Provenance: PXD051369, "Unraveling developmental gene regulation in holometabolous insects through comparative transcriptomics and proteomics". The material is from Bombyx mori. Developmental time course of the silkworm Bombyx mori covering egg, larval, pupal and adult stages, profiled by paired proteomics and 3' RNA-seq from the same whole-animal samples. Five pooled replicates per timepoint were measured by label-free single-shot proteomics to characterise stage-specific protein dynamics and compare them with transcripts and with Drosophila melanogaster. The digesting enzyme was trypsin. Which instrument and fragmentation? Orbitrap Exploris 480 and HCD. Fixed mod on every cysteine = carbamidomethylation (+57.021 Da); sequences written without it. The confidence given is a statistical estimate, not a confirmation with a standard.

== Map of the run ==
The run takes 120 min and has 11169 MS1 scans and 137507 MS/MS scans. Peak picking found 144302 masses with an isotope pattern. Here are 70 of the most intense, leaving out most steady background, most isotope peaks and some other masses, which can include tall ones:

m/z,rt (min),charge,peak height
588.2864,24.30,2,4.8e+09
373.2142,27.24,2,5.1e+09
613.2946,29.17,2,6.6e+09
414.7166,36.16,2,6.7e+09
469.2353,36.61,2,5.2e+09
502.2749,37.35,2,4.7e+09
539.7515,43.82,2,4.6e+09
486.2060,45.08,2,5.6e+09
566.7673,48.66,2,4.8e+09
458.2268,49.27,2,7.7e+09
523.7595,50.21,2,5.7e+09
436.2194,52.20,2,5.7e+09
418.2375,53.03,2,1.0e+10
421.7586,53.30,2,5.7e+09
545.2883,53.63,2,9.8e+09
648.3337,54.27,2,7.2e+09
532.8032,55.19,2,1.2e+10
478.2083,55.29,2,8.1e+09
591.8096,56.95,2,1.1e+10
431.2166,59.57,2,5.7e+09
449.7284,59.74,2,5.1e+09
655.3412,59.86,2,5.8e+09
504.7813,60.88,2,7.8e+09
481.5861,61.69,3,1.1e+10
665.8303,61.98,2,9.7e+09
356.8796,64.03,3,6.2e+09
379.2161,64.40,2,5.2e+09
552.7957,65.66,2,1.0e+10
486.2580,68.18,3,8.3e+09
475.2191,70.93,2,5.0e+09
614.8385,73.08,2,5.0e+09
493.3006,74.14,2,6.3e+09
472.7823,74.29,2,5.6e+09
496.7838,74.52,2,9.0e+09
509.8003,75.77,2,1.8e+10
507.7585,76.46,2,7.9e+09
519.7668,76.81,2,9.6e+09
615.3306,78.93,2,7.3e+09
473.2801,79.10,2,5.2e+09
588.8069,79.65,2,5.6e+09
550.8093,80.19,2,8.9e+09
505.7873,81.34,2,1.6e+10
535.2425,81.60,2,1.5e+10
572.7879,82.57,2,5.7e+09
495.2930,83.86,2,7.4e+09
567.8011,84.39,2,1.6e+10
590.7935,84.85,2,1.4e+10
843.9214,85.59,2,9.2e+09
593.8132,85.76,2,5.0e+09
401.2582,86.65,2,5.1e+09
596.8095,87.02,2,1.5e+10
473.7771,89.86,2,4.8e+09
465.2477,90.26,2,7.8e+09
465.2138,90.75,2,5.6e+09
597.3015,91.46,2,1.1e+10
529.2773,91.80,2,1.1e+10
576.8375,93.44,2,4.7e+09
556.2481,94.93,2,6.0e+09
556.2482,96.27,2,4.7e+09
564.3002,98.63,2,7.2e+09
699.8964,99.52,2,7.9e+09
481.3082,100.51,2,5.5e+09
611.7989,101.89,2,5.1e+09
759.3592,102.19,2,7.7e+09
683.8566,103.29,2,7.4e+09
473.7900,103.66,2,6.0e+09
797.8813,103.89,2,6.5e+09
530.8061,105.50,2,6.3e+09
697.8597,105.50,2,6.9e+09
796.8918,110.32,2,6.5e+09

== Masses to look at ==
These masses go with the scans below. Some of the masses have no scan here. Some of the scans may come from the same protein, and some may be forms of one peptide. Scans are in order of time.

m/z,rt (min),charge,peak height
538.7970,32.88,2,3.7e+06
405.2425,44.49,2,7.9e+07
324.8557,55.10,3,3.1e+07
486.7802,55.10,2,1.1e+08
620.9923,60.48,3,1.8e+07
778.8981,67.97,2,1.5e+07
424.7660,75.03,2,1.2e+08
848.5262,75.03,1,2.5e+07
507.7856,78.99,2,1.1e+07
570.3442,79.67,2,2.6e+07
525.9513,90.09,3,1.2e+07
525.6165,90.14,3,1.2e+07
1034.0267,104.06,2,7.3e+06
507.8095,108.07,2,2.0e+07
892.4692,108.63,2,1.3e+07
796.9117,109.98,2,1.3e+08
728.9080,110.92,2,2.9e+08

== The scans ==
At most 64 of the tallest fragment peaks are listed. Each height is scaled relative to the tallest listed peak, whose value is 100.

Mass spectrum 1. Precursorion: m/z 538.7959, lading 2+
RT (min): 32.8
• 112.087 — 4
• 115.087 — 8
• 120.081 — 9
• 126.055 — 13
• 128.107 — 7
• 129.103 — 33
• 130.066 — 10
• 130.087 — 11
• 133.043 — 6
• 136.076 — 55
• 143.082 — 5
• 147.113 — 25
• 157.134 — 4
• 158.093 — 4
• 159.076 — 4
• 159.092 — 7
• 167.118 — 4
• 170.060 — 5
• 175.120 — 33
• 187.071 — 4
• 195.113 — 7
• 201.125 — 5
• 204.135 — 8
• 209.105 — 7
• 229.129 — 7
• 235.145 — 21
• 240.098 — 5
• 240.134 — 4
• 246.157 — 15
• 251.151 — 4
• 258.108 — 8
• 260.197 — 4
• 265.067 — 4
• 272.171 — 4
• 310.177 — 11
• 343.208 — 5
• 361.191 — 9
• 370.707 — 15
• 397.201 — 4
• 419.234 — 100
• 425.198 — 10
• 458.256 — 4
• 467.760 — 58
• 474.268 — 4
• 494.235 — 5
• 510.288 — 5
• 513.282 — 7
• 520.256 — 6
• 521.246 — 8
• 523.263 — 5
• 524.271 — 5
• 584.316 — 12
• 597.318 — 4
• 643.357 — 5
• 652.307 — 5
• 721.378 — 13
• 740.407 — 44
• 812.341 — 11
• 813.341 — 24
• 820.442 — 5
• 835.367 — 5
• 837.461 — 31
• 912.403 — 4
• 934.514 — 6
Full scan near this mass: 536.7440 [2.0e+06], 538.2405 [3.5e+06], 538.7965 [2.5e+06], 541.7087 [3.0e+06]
Proposed peptides:
1) AAPPPSNVPAR | 99%
Assigned peaks: 112.087: immonium R-NH3 | 115.087: a2 | 143.082: b2 | 158.093: y1-NH3 | 167.118: int(PP-CO) | 175.120: y1 | 195.113: int(PP) | 229.129: y2-NH3 | 240.134: b3 | 246.157: y2 | 343.208: y3 | 370.707: y7 2+ | 419.234: y8 2+ | 467.760: y9 2+ | 643.357: y6 | 740.407: y7 | 837.461: y8 | 934.514: y9

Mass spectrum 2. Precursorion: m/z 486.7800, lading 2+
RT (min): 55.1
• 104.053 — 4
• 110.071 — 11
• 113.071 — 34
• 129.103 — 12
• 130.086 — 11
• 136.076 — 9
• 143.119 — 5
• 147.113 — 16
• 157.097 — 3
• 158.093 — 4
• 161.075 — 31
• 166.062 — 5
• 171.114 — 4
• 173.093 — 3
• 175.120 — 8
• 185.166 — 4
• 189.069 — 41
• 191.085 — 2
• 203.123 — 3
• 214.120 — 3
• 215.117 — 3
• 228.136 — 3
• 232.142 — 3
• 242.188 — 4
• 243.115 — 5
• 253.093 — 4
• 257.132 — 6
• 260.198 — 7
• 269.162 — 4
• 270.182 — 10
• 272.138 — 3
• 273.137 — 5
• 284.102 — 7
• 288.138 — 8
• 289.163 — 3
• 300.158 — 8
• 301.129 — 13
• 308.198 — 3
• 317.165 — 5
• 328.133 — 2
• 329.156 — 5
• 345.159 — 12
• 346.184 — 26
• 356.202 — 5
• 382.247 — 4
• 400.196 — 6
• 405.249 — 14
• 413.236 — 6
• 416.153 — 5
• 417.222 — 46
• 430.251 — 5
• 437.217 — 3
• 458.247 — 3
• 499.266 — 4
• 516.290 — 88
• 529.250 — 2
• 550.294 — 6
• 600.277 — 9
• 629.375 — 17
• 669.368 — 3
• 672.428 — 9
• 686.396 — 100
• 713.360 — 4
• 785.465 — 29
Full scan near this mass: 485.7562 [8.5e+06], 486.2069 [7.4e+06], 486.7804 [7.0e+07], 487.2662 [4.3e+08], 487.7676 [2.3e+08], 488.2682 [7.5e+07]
Proposed peptides:
1) YHDIALLK | 99%
Assigned peaks: 110.071: immonium H | 129.103: y1-H2O | 130.086: y1-NH3 | 136.076: immonium Y | 147.113: y1 | 242.188: y2-H2O | 260.198: y2 | 273.137: a2 | 301.129: b2 | 405.249: y7 2+ | 416.153: b3 | 529.250: b4 | 600.277: b5 | 672.428: y6 | 713.360: b6
Probable co-eluting peptide: GMVGIVAGGGR (2+), giving 175.120: y1 | 189.069: b2 | 232.142: y2 | 288.138: b3 | 289.163: y3 | 345.159: b4 | 346.184: y4 | 417.222: y5 | 516.290: y6 | 629.375: y7 | 686.396: y8 | 785.465: y9

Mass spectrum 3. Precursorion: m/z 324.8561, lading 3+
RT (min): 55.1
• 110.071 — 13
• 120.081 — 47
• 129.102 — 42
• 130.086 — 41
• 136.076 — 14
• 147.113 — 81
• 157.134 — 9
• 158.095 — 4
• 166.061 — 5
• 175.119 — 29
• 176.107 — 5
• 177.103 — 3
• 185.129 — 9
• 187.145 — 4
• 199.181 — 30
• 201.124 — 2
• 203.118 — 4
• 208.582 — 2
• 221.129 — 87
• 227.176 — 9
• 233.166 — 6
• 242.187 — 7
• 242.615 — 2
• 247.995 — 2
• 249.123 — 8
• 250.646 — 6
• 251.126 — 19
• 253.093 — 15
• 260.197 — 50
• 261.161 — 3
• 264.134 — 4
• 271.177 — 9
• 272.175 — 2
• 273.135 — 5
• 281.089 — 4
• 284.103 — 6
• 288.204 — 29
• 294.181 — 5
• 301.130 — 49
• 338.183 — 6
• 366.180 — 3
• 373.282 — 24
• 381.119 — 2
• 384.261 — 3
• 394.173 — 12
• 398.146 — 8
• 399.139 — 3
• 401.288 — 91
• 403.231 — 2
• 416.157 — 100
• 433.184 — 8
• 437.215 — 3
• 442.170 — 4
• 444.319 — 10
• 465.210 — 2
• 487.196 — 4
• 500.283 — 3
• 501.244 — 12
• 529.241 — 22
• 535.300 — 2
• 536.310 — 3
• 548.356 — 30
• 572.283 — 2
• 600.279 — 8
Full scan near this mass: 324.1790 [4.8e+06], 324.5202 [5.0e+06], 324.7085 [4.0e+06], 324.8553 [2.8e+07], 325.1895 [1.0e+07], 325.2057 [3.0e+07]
Same neutral mass as scan 2, at another charge and at about the same time. Recurring here: that scan's b2, b3, b4, b5, y1 and y2.
Proposed peptides:
1) YHDIALLK | 99%
Assigned peaks: 110.071: immonium H | 129.102: y1-H2O | 130.086: y1-NH3 | 136.076: immonium Y | 147.113: y1 | 157.134: int(IA-CO) | 185.129: int(IA) | 187.145: y3 2+ | 199.181: int(LL-CO) | 208.582: b3 2+ | 227.176: int(LL) | 242.187: y2-H2O | 253.093: int(HD) | 260.197: y2 | 273.135: a2 | 301.130: b2 | 366.180: int(HDI) | 373.282: y3 | 398.146: b3-H2O | 416.157: b3 | 437.215: int(HDIA) | 444.319: y4 | 501.244: a4 | 529.241: b4 | 572.283: a5 | 600.279: b5

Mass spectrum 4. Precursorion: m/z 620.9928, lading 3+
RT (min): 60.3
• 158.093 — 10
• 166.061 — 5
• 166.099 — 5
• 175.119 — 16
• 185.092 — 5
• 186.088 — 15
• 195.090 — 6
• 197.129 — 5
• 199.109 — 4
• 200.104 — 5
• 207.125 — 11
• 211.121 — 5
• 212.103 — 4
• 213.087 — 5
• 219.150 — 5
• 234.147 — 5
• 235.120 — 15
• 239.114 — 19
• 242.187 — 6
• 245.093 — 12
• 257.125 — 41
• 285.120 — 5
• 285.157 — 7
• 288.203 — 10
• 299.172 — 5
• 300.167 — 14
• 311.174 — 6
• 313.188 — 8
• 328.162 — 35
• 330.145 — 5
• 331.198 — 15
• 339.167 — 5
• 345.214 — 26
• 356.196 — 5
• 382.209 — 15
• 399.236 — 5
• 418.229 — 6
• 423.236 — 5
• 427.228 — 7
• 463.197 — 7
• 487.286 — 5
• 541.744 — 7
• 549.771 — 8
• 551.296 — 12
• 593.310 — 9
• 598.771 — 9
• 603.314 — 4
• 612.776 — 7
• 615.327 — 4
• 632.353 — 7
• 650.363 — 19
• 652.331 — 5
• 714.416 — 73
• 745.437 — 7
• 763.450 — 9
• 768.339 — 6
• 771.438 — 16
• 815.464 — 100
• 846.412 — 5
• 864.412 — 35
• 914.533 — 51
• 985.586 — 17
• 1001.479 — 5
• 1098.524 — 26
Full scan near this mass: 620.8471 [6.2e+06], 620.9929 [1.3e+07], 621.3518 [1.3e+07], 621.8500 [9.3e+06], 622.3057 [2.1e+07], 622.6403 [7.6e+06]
Proposed peptides:
1) HTLAQVIPHPDYASPSK | 99%
Assigned peaks: 211.121: a2 | 234.147: y2 | 239.114: b2 | 299.172: int(AQV) | 313.188: y3-H2O | 331.198: y3 | 418.229: y4 | 423.236: b4 | 549.771: y10 2+ | 551.296: b5 | 632.353: b6-H2O | 650.363: b6 | 652.331: y6 | 745.437: b7-H2O | 763.450: b7 | 864.412: y8 | 1001.479: y9 | 1098.524: y10

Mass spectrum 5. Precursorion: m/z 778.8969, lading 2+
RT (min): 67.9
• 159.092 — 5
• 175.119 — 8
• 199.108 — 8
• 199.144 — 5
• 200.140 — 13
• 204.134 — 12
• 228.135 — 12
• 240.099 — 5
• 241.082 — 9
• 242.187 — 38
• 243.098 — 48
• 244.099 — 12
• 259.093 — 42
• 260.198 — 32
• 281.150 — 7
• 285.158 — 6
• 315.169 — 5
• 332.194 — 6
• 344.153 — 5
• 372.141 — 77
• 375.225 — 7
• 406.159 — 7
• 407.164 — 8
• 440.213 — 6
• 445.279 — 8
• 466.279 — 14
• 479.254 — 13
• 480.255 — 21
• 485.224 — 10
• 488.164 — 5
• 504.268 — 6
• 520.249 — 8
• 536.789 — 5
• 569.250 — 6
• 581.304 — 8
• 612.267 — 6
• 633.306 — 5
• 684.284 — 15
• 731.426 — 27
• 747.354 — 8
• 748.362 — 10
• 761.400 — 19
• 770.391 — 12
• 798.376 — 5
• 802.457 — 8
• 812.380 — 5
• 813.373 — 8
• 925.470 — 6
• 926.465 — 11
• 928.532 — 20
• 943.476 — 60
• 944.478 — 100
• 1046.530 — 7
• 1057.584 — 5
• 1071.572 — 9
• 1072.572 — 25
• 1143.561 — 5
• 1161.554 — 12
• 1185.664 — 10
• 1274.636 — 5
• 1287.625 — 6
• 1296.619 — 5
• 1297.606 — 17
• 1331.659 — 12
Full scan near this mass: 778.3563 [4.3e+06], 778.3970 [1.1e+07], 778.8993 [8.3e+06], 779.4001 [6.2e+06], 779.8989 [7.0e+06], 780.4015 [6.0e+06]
Proposed peptides:
1) (carb)-AEELKPVNEEDLK | 85%
Assigned peaks: 242.187: y2-H2O | 260.198: y2 | 375.225: y3 | 504.268: y4 | 633.306: y5 | 747.354: y6 | 770.391: p-NH3 2+ | 925.470: y8-H2O | 943.476: y8 | 1071.572: y9 | 1297.606: b11

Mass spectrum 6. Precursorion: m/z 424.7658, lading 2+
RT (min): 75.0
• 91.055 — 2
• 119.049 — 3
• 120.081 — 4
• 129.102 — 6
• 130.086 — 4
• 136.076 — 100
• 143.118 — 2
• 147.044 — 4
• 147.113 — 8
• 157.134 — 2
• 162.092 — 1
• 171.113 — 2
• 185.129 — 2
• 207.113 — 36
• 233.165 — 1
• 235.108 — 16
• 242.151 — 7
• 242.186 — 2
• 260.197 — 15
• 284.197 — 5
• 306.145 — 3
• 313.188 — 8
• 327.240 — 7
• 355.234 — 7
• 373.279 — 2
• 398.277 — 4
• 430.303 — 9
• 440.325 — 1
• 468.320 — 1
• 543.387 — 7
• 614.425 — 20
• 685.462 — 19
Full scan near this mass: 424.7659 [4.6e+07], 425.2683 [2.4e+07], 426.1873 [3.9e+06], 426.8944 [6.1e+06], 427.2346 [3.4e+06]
Proposed peptides:
1) YAALGILK | 99%
Assigned peaks: 129.102: y1-H2O | 130.086: y1-NH3 | 136.076: immonium Y | 143.118: int(LG-CO) | 147.113: y1 | 157.134: int(AL-CO) | 171.113: int(LG) | 185.129: int(AL) | 207.113: a2 | 235.108: b2 | 242.151: int(ALG) | 242.186: y2-H2O | 260.197: y2 | 284.197: int(LGI) | 306.145: b3 | 313.188: int(AALG) | 355.234: int(ALGI) | 373.279: y3 | 430.303: y4 | 543.387: y5 | 614.425: y6 | 685.462: y7

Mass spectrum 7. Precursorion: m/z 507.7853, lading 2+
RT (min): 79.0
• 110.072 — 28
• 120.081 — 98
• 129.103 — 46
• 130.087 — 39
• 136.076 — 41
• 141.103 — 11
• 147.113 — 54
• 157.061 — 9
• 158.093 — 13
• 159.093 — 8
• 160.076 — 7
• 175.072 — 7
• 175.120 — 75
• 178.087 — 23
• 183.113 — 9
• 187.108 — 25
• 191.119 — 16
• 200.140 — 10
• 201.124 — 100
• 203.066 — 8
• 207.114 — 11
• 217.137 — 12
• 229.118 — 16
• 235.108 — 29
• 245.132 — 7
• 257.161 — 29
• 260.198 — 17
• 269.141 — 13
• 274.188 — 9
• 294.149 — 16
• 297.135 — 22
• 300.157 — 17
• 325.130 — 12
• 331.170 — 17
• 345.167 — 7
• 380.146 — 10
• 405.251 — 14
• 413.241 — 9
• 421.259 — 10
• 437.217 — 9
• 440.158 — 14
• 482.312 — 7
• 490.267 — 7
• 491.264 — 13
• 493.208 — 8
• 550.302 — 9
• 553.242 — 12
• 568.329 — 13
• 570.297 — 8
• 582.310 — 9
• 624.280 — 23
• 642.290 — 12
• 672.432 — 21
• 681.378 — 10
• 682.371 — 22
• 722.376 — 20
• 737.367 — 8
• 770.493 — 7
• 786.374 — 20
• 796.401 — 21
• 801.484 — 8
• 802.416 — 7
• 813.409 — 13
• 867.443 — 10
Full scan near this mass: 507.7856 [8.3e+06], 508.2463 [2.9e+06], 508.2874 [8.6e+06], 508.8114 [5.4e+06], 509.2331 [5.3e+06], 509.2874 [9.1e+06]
Against scan 3, this peptide measures about 42.01 Da heavier. The peaks in common include scan 3's y1 and y2. Shifted by that mass: that scan's b5 to 642.290.
Proposed peptides:
1) (ac)-YHDIALLK | 90%
Assigned peaks: 110.072: immonium H | 129.103: y1-H2O | 130.087: y1-NH3 | 136.076: immonium Y | 147.113: y1 | 178.087: a1 | 260.198: y2 | 300.157: int(DIA) | 325.130: b2-H2O | 405.251: y7 2+ | 413.241: int(DIAL) | 437.217: int(HDIA) | 440.158: b3-H2O | 553.242: b4-H2O | 624.280: b5-H2O | 642.290: b5 | 672.432: y6 | 737.367: b6-H2O

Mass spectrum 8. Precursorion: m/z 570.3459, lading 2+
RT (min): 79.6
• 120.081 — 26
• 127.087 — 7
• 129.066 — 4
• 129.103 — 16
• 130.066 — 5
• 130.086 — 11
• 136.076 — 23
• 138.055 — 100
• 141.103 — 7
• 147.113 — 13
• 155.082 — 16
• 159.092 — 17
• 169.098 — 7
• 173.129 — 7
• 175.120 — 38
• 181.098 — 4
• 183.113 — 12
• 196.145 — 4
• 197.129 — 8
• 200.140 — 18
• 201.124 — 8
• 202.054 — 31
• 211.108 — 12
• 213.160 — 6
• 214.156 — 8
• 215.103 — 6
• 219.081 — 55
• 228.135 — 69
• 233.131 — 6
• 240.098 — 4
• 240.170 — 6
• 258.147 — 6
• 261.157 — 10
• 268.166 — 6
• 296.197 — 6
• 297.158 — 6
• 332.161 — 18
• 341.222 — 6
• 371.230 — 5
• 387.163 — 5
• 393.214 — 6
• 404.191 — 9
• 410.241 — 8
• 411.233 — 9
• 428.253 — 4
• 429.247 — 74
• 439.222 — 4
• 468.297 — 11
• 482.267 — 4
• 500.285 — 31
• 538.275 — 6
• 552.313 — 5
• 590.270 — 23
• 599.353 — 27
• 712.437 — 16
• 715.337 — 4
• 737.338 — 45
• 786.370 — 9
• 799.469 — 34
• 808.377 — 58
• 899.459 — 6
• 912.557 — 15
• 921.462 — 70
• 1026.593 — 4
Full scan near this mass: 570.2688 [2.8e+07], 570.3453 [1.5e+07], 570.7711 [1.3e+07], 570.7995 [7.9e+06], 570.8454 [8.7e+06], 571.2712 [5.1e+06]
Proposed peptides:
1) INLSLVAPAGGK | 99%
Assigned peaks: 129.103: y1-H2O | 130.086: y1-NH3 | 147.113: y1 | 200.140: a2 | 211.108: b2-NH3 | 228.135: b2 | 261.157: y3 | 268.166: int(VAP) | 297.158: int(APAG) | 341.222: b3 | 371.230: int(SLVA) | 410.241: b4-H2O | 428.253: b4 | 429.247: y5 | 500.285: y6 | 599.353: y7 | 712.437: y8 | 799.469: y9 | 912.557: y10 | 1026.593: y11
Probable co-eluting peptide: AM(ox)LAFWNDR (2+), giving 175.120: y1 | 219.081: b2 | 404.191: y3 | 590.270: y4 | 737.338: y5 | 808.377: y6 | 921.462: y7

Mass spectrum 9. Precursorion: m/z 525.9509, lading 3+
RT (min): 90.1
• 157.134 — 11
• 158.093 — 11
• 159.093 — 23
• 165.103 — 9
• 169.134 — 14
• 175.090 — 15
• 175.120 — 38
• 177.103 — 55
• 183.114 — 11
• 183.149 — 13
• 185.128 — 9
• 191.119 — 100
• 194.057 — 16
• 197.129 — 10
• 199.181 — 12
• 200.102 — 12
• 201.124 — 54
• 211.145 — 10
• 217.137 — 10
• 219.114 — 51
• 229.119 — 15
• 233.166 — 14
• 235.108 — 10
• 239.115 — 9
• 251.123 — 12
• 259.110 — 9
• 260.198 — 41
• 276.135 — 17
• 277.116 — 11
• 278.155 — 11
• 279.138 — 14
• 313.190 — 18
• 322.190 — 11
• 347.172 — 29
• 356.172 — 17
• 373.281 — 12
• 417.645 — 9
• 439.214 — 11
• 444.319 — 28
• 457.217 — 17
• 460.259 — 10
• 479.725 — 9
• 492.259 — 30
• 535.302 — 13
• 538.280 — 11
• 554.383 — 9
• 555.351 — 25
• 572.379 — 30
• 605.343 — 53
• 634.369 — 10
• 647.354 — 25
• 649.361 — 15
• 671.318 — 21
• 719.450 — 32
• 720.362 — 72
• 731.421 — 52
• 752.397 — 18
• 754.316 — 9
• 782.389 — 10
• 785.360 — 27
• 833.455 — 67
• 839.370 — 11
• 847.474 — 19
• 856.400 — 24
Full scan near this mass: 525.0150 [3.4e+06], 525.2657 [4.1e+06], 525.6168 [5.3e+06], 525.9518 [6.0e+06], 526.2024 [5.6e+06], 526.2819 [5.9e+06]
Proposed peptides:
1) AFHTVDNAFQAILK with an M+1 precursor | 99%
Assigned peaks: 191.119: a2 | 219.114: b2 | 260.198: y2 | 313.190: int(QAI) | 347.172: int(AFQ) | 356.172: b3 | 373.281: y3 | 439.214: b4-H2O | 444.319: y4 | 457.217: b4 | 460.259: int(FQAI) | 538.280: b5-H2O | 555.351: y5-NH3 | 572.379: y5 | 671.318: b6 | 719.450: y6 | 752.397: y13 2+ | 785.360: b7 | 839.370: b8-NH3 | 856.400: b8

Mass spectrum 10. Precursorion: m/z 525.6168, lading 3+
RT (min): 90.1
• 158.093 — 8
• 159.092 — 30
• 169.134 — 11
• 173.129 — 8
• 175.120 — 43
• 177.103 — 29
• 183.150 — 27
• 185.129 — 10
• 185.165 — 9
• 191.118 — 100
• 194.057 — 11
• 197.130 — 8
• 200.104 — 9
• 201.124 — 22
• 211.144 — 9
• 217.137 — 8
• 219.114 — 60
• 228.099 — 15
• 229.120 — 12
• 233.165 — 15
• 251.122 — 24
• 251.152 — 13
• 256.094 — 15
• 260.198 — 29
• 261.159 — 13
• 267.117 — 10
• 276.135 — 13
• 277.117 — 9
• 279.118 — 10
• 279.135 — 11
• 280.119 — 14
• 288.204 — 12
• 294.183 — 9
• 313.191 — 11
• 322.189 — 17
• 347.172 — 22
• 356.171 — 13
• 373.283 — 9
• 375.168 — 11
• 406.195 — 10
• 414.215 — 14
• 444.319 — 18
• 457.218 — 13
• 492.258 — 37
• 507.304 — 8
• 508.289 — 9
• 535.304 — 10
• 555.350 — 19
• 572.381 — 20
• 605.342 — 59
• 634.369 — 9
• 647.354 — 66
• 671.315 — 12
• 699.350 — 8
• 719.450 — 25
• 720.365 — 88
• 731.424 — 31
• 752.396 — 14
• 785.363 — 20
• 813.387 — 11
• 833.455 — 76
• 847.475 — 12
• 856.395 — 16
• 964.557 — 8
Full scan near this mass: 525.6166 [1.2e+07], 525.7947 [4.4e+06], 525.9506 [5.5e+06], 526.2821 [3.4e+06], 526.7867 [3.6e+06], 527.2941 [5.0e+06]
Proposed peptides:
1) AFHTVDNAFQAILK | 99%
Assigned peaks: 191.118: a2 | 219.114: b2 | 260.198: y2 | 313.191: int(QAI) | 347.172: int(AFQ) | 356.171: b3 | 373.283: y3 | 444.319: y4 | 457.218: b4 | 555.350: y5-NH3 | 572.381: y5 | 671.315: b6 | 719.450: y6 | 752.396: y13 2+ | 785.363: b7 | 856.395: b8

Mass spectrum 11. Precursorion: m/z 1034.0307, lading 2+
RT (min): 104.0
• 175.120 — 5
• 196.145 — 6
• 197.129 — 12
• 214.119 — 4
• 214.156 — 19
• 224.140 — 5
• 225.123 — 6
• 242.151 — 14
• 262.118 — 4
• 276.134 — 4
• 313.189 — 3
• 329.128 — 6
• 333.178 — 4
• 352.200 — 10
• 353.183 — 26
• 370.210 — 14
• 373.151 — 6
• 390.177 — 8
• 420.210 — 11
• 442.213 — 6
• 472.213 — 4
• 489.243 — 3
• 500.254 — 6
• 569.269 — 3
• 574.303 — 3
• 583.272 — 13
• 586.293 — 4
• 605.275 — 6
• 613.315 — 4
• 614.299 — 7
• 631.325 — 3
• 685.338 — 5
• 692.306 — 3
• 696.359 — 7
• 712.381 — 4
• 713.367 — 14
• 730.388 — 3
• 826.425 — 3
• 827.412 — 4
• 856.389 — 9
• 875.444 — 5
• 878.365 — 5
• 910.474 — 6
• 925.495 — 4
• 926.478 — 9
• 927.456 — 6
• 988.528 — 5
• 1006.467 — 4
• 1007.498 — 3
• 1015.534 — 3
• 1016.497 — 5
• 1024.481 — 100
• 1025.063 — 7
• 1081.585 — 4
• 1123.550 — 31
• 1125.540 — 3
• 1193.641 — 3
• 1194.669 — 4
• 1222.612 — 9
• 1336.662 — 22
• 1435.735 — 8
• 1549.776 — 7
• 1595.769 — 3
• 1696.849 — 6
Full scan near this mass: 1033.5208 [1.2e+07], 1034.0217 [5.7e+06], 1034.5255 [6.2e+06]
Proposed peptides:
1) QIQFNVNVVPACLYSGEK with an M+1 precursor | 99%
Assigned peaks: 197.129: int(VP) | 214.119: int(NV) | 214.156: a2 | 224.140: b2-H2O | 225.123: b2-NH3 | 242.151: b2 | 262.118: int(FN) | 276.134: int(QF) | 313.189: int(VNV) | 329.128: int(PAC) | 333.178: y3 | 352.200: b3-H2O | 353.183: b3-NH3 | 370.210: b3 | 390.177: int(QFN) | 420.210: y4 | 442.213: int(PACL) | 500.254: b4-NH3 | 583.272: y5 | 605.275: int(PACLY) | 613.315: b5-H2O | 614.299: b5-NH3 | 631.325: b5 | 692.306: int(PACLYS) | 696.359: y6 | 712.381: b6-H2O | 713.367: b6-NH3 | 730.388: b6 | 826.425: b7-H2O | 827.412: b7-NH3 | 856.389: y7 | 925.495: b8-H2O | 926.478: b8-NH3 | 1006.467: y9-H2O | 1024.481: y9 | 1123.550: y10 | 1193.641: b11-NH3 | 1222.612: y11 | 1336.662: y12 | 1435.735: y13 | 1549.776: y14 | 1696.849: y15

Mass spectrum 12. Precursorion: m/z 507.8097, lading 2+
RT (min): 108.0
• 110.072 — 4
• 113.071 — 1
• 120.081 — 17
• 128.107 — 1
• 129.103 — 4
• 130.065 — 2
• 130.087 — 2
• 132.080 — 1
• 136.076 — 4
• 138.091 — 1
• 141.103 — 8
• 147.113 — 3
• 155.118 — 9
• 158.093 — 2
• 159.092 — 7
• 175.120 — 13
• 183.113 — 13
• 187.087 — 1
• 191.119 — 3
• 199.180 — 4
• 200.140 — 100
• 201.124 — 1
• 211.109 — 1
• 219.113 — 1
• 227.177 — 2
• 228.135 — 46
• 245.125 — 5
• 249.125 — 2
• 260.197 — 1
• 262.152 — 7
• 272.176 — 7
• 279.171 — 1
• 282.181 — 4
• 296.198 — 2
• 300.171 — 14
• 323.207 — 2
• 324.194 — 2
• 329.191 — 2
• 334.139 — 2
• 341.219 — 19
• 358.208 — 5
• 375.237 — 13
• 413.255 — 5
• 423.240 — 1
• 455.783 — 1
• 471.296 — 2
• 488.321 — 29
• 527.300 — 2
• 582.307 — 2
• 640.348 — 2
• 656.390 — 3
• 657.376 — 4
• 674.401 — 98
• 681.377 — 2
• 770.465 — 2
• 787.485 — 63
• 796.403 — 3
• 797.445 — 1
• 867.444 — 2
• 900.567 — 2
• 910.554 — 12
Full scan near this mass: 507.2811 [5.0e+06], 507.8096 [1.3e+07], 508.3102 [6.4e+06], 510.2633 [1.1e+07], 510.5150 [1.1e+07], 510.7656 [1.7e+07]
Proposed peptides:
1) NLIWLLSR | 99%
Assigned peaks: 158.093: y1-NH3 | 159.092: immonium W | 175.120: y1 | 183.113: int(LS-H2O) | 199.180: int(LI-CO) | 200.140: a2 | 201.124: int(LS) | 211.109: b2-NH3 | 227.177: int(LI) | 228.135: b2 | 245.125: y2-NH3 | 262.152: y2 | 272.176: int(IW-CO) | 300.171: int(IW) | 323.207: b3-H2O | 324.194: b3-NH3 | 329.191: y5-NH3 2+ | 341.219: b3 | 358.208: y3-NH3 | 375.237: y3 | 413.255: int(LIW) | 471.296: y4-NH3 | 488.321: y4 | 527.300: b4 | 656.390: y5-H2O | 657.376: y5-NH3 | 674.401: y5 | 770.465: y6-NH3 | 787.485: y6 | 900.567: y7

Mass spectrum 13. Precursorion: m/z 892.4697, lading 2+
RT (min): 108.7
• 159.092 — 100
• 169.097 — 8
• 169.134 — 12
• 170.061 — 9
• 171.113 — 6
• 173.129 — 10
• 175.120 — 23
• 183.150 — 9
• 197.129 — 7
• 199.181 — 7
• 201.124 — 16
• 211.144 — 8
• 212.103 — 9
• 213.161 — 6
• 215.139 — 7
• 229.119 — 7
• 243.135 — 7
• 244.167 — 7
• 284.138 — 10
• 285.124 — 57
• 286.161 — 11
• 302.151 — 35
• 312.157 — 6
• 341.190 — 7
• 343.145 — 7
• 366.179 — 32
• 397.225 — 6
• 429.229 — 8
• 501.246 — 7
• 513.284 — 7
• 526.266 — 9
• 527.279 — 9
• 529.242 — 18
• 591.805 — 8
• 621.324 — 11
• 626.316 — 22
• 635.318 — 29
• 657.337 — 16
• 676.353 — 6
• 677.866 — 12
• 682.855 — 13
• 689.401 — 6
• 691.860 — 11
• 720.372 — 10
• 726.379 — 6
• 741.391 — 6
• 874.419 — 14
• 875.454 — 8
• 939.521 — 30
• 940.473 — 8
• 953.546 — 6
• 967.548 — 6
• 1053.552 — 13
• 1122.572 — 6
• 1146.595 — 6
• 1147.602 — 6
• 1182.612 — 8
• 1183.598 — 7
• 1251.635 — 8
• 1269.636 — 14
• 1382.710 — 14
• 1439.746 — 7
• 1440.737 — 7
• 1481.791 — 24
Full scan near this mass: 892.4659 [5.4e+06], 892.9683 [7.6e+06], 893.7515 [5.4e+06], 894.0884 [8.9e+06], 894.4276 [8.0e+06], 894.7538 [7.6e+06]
Proposed peptides:
1) VEHYKPWIESIVWP with an M+1 precursor | 99%
Assigned peaks: 159.092: immonium W | 201.124: a2 | 213.161: int(IV) | 215.139: int(IE-CO) | 229.119: b2 | 243.135: int(IE) | 284.138: y2-H2O | 302.151: y2 | 366.179: b3 | 397.225: int(PWI) | 501.246: a4 | 526.266: int(PWIE) | 527.279: b8 2+ | 529.242: b4 | 591.805: b9 2+ | 626.316: b10-H2O 2+ | 635.318: b10 2+ | 657.337: b5 | 682.855: b11-H2O 2+ | 691.860: b11 2+ | 726.379: int(PWIESI) | 741.391: b12 2+ | 940.473: b7 | 1053.552: b8 | 1182.612: b9 | 1251.635: b10-H2O | 1269.636: b10 | 1382.710: b11 | 1481.791: b12

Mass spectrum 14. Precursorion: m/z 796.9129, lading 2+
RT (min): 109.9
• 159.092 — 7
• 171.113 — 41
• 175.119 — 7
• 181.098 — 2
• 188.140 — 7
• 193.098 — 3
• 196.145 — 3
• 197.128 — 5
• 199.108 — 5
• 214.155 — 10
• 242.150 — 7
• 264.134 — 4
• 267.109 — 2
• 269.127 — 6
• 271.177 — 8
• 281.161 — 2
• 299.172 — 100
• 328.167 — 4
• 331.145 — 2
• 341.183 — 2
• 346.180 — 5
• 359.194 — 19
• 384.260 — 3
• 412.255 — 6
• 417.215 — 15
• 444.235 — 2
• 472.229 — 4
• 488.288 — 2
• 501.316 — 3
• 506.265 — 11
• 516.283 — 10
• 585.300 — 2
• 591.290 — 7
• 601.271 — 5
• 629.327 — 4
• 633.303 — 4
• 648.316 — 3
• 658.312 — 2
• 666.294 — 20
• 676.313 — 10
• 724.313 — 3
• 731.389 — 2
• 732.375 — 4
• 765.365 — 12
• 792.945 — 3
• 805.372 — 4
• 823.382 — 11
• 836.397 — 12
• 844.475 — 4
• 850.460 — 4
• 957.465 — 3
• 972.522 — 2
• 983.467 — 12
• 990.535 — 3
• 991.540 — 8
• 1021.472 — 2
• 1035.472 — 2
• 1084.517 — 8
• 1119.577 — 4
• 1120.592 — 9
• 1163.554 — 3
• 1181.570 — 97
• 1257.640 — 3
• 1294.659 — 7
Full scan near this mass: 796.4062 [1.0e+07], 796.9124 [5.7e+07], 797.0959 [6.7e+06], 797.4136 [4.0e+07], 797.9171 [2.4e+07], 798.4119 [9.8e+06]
Proposed peptides:
1) GLQIPTFAVCFPDK | 75%
Assigned peaks: 171.113: b2 | 181.098: int(PT-H2O) | 199.108: int(PT) | 214.155: int(LQ-CO) | 242.150: int(LQ) | 271.177: a3 | 281.161: b3-H2O | 299.172: b3 | 328.167: int(PTF-H2O) | 331.145: int(AVC) | 341.183: y3-H2O | 346.180: int(PTF) | 359.194: y3 | 384.260: a4 | 412.255: b4 | 417.215: int(PTFA) | 506.265: y4 | 516.283: int(PTFAV) | 591.290: y10 2+ | 666.294: y5 | 676.313: int(PTFAVC) | 765.365: y6 | 836.397: y7 | 983.467: y8 | 1084.517: y9 | 1163.554: y10-H2O | 1181.570: y10 | 1294.659: y11

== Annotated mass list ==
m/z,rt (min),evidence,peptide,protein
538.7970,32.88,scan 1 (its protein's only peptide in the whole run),AAPPPSNVPAR,GA18592-PA (Q1HPH7) (rests on one peptide)
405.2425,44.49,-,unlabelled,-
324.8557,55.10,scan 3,YHDIALLK,Serine protease snake-like (A0A8R2DLK6)
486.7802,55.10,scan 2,YHDIALLK,Serine protease snake-like (A0A8R2DLK6)
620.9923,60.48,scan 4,HTLAQVIPHPDYASPSK,Serine protease snake-like (A0A8R2DLK6)
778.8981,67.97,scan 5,(carb)-AEELKPVNEEDLK,CRAL-TRIO domain-containing protein (A0A8R2R2K7)
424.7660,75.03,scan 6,YAALGILK,Serine protease snake-like (A0A8R2DLK6)
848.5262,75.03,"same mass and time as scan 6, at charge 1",YAALGILK,Serine protease snake-like (A0A8R2DLK6)
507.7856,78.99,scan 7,(ac)-YHDIALLK,Serine protease snake-like (A0A8R2DLK6)
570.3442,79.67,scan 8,INLSLVAPAGGK,Serine protease snake-like (A0A8R2DLK6)
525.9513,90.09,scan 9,AFHTVDNAFQAILK with an M+1 precursor,CRAL-TRIO domain-containing protein (A0A8R2R2K7)
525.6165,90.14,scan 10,AFHTVDNAFQAILK,CRAL-TRIO domain-containing protein (A0A8R2R2K7)
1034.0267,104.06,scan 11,QIQFNVNVVPACLYSGEK with an M+1 precursor,Serine protease snake-like (A0A8R2DLK6)
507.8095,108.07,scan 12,NLIWLLSR,CRAL-TRIO domain-containing protein (A0A8R2R2K7)
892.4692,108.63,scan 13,VEHYKPWIESIVWP with an M+1 precursor,Serine protease snake-like (A0A8R2DLK6)
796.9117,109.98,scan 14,GLQIPTFAVCFPDK (uncertain),-
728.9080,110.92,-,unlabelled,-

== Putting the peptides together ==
- Scans 2, 3, 4, 6, 7, 8, 11 and 13: 6 peptides of Serine protease snake-like (A0A8R2DLK6). These scans cover residues 171-182, 235-242, 253-277, 281-298 and 412-425 of its 425 residues.
- Scans 5, 9, 10 and 12: 3 peptides of CRAL-TRIO domain-containing protein (A0A8R2R2K7). These scans cover residues 2-14, 43-56 and 158-165 of its 224 residues.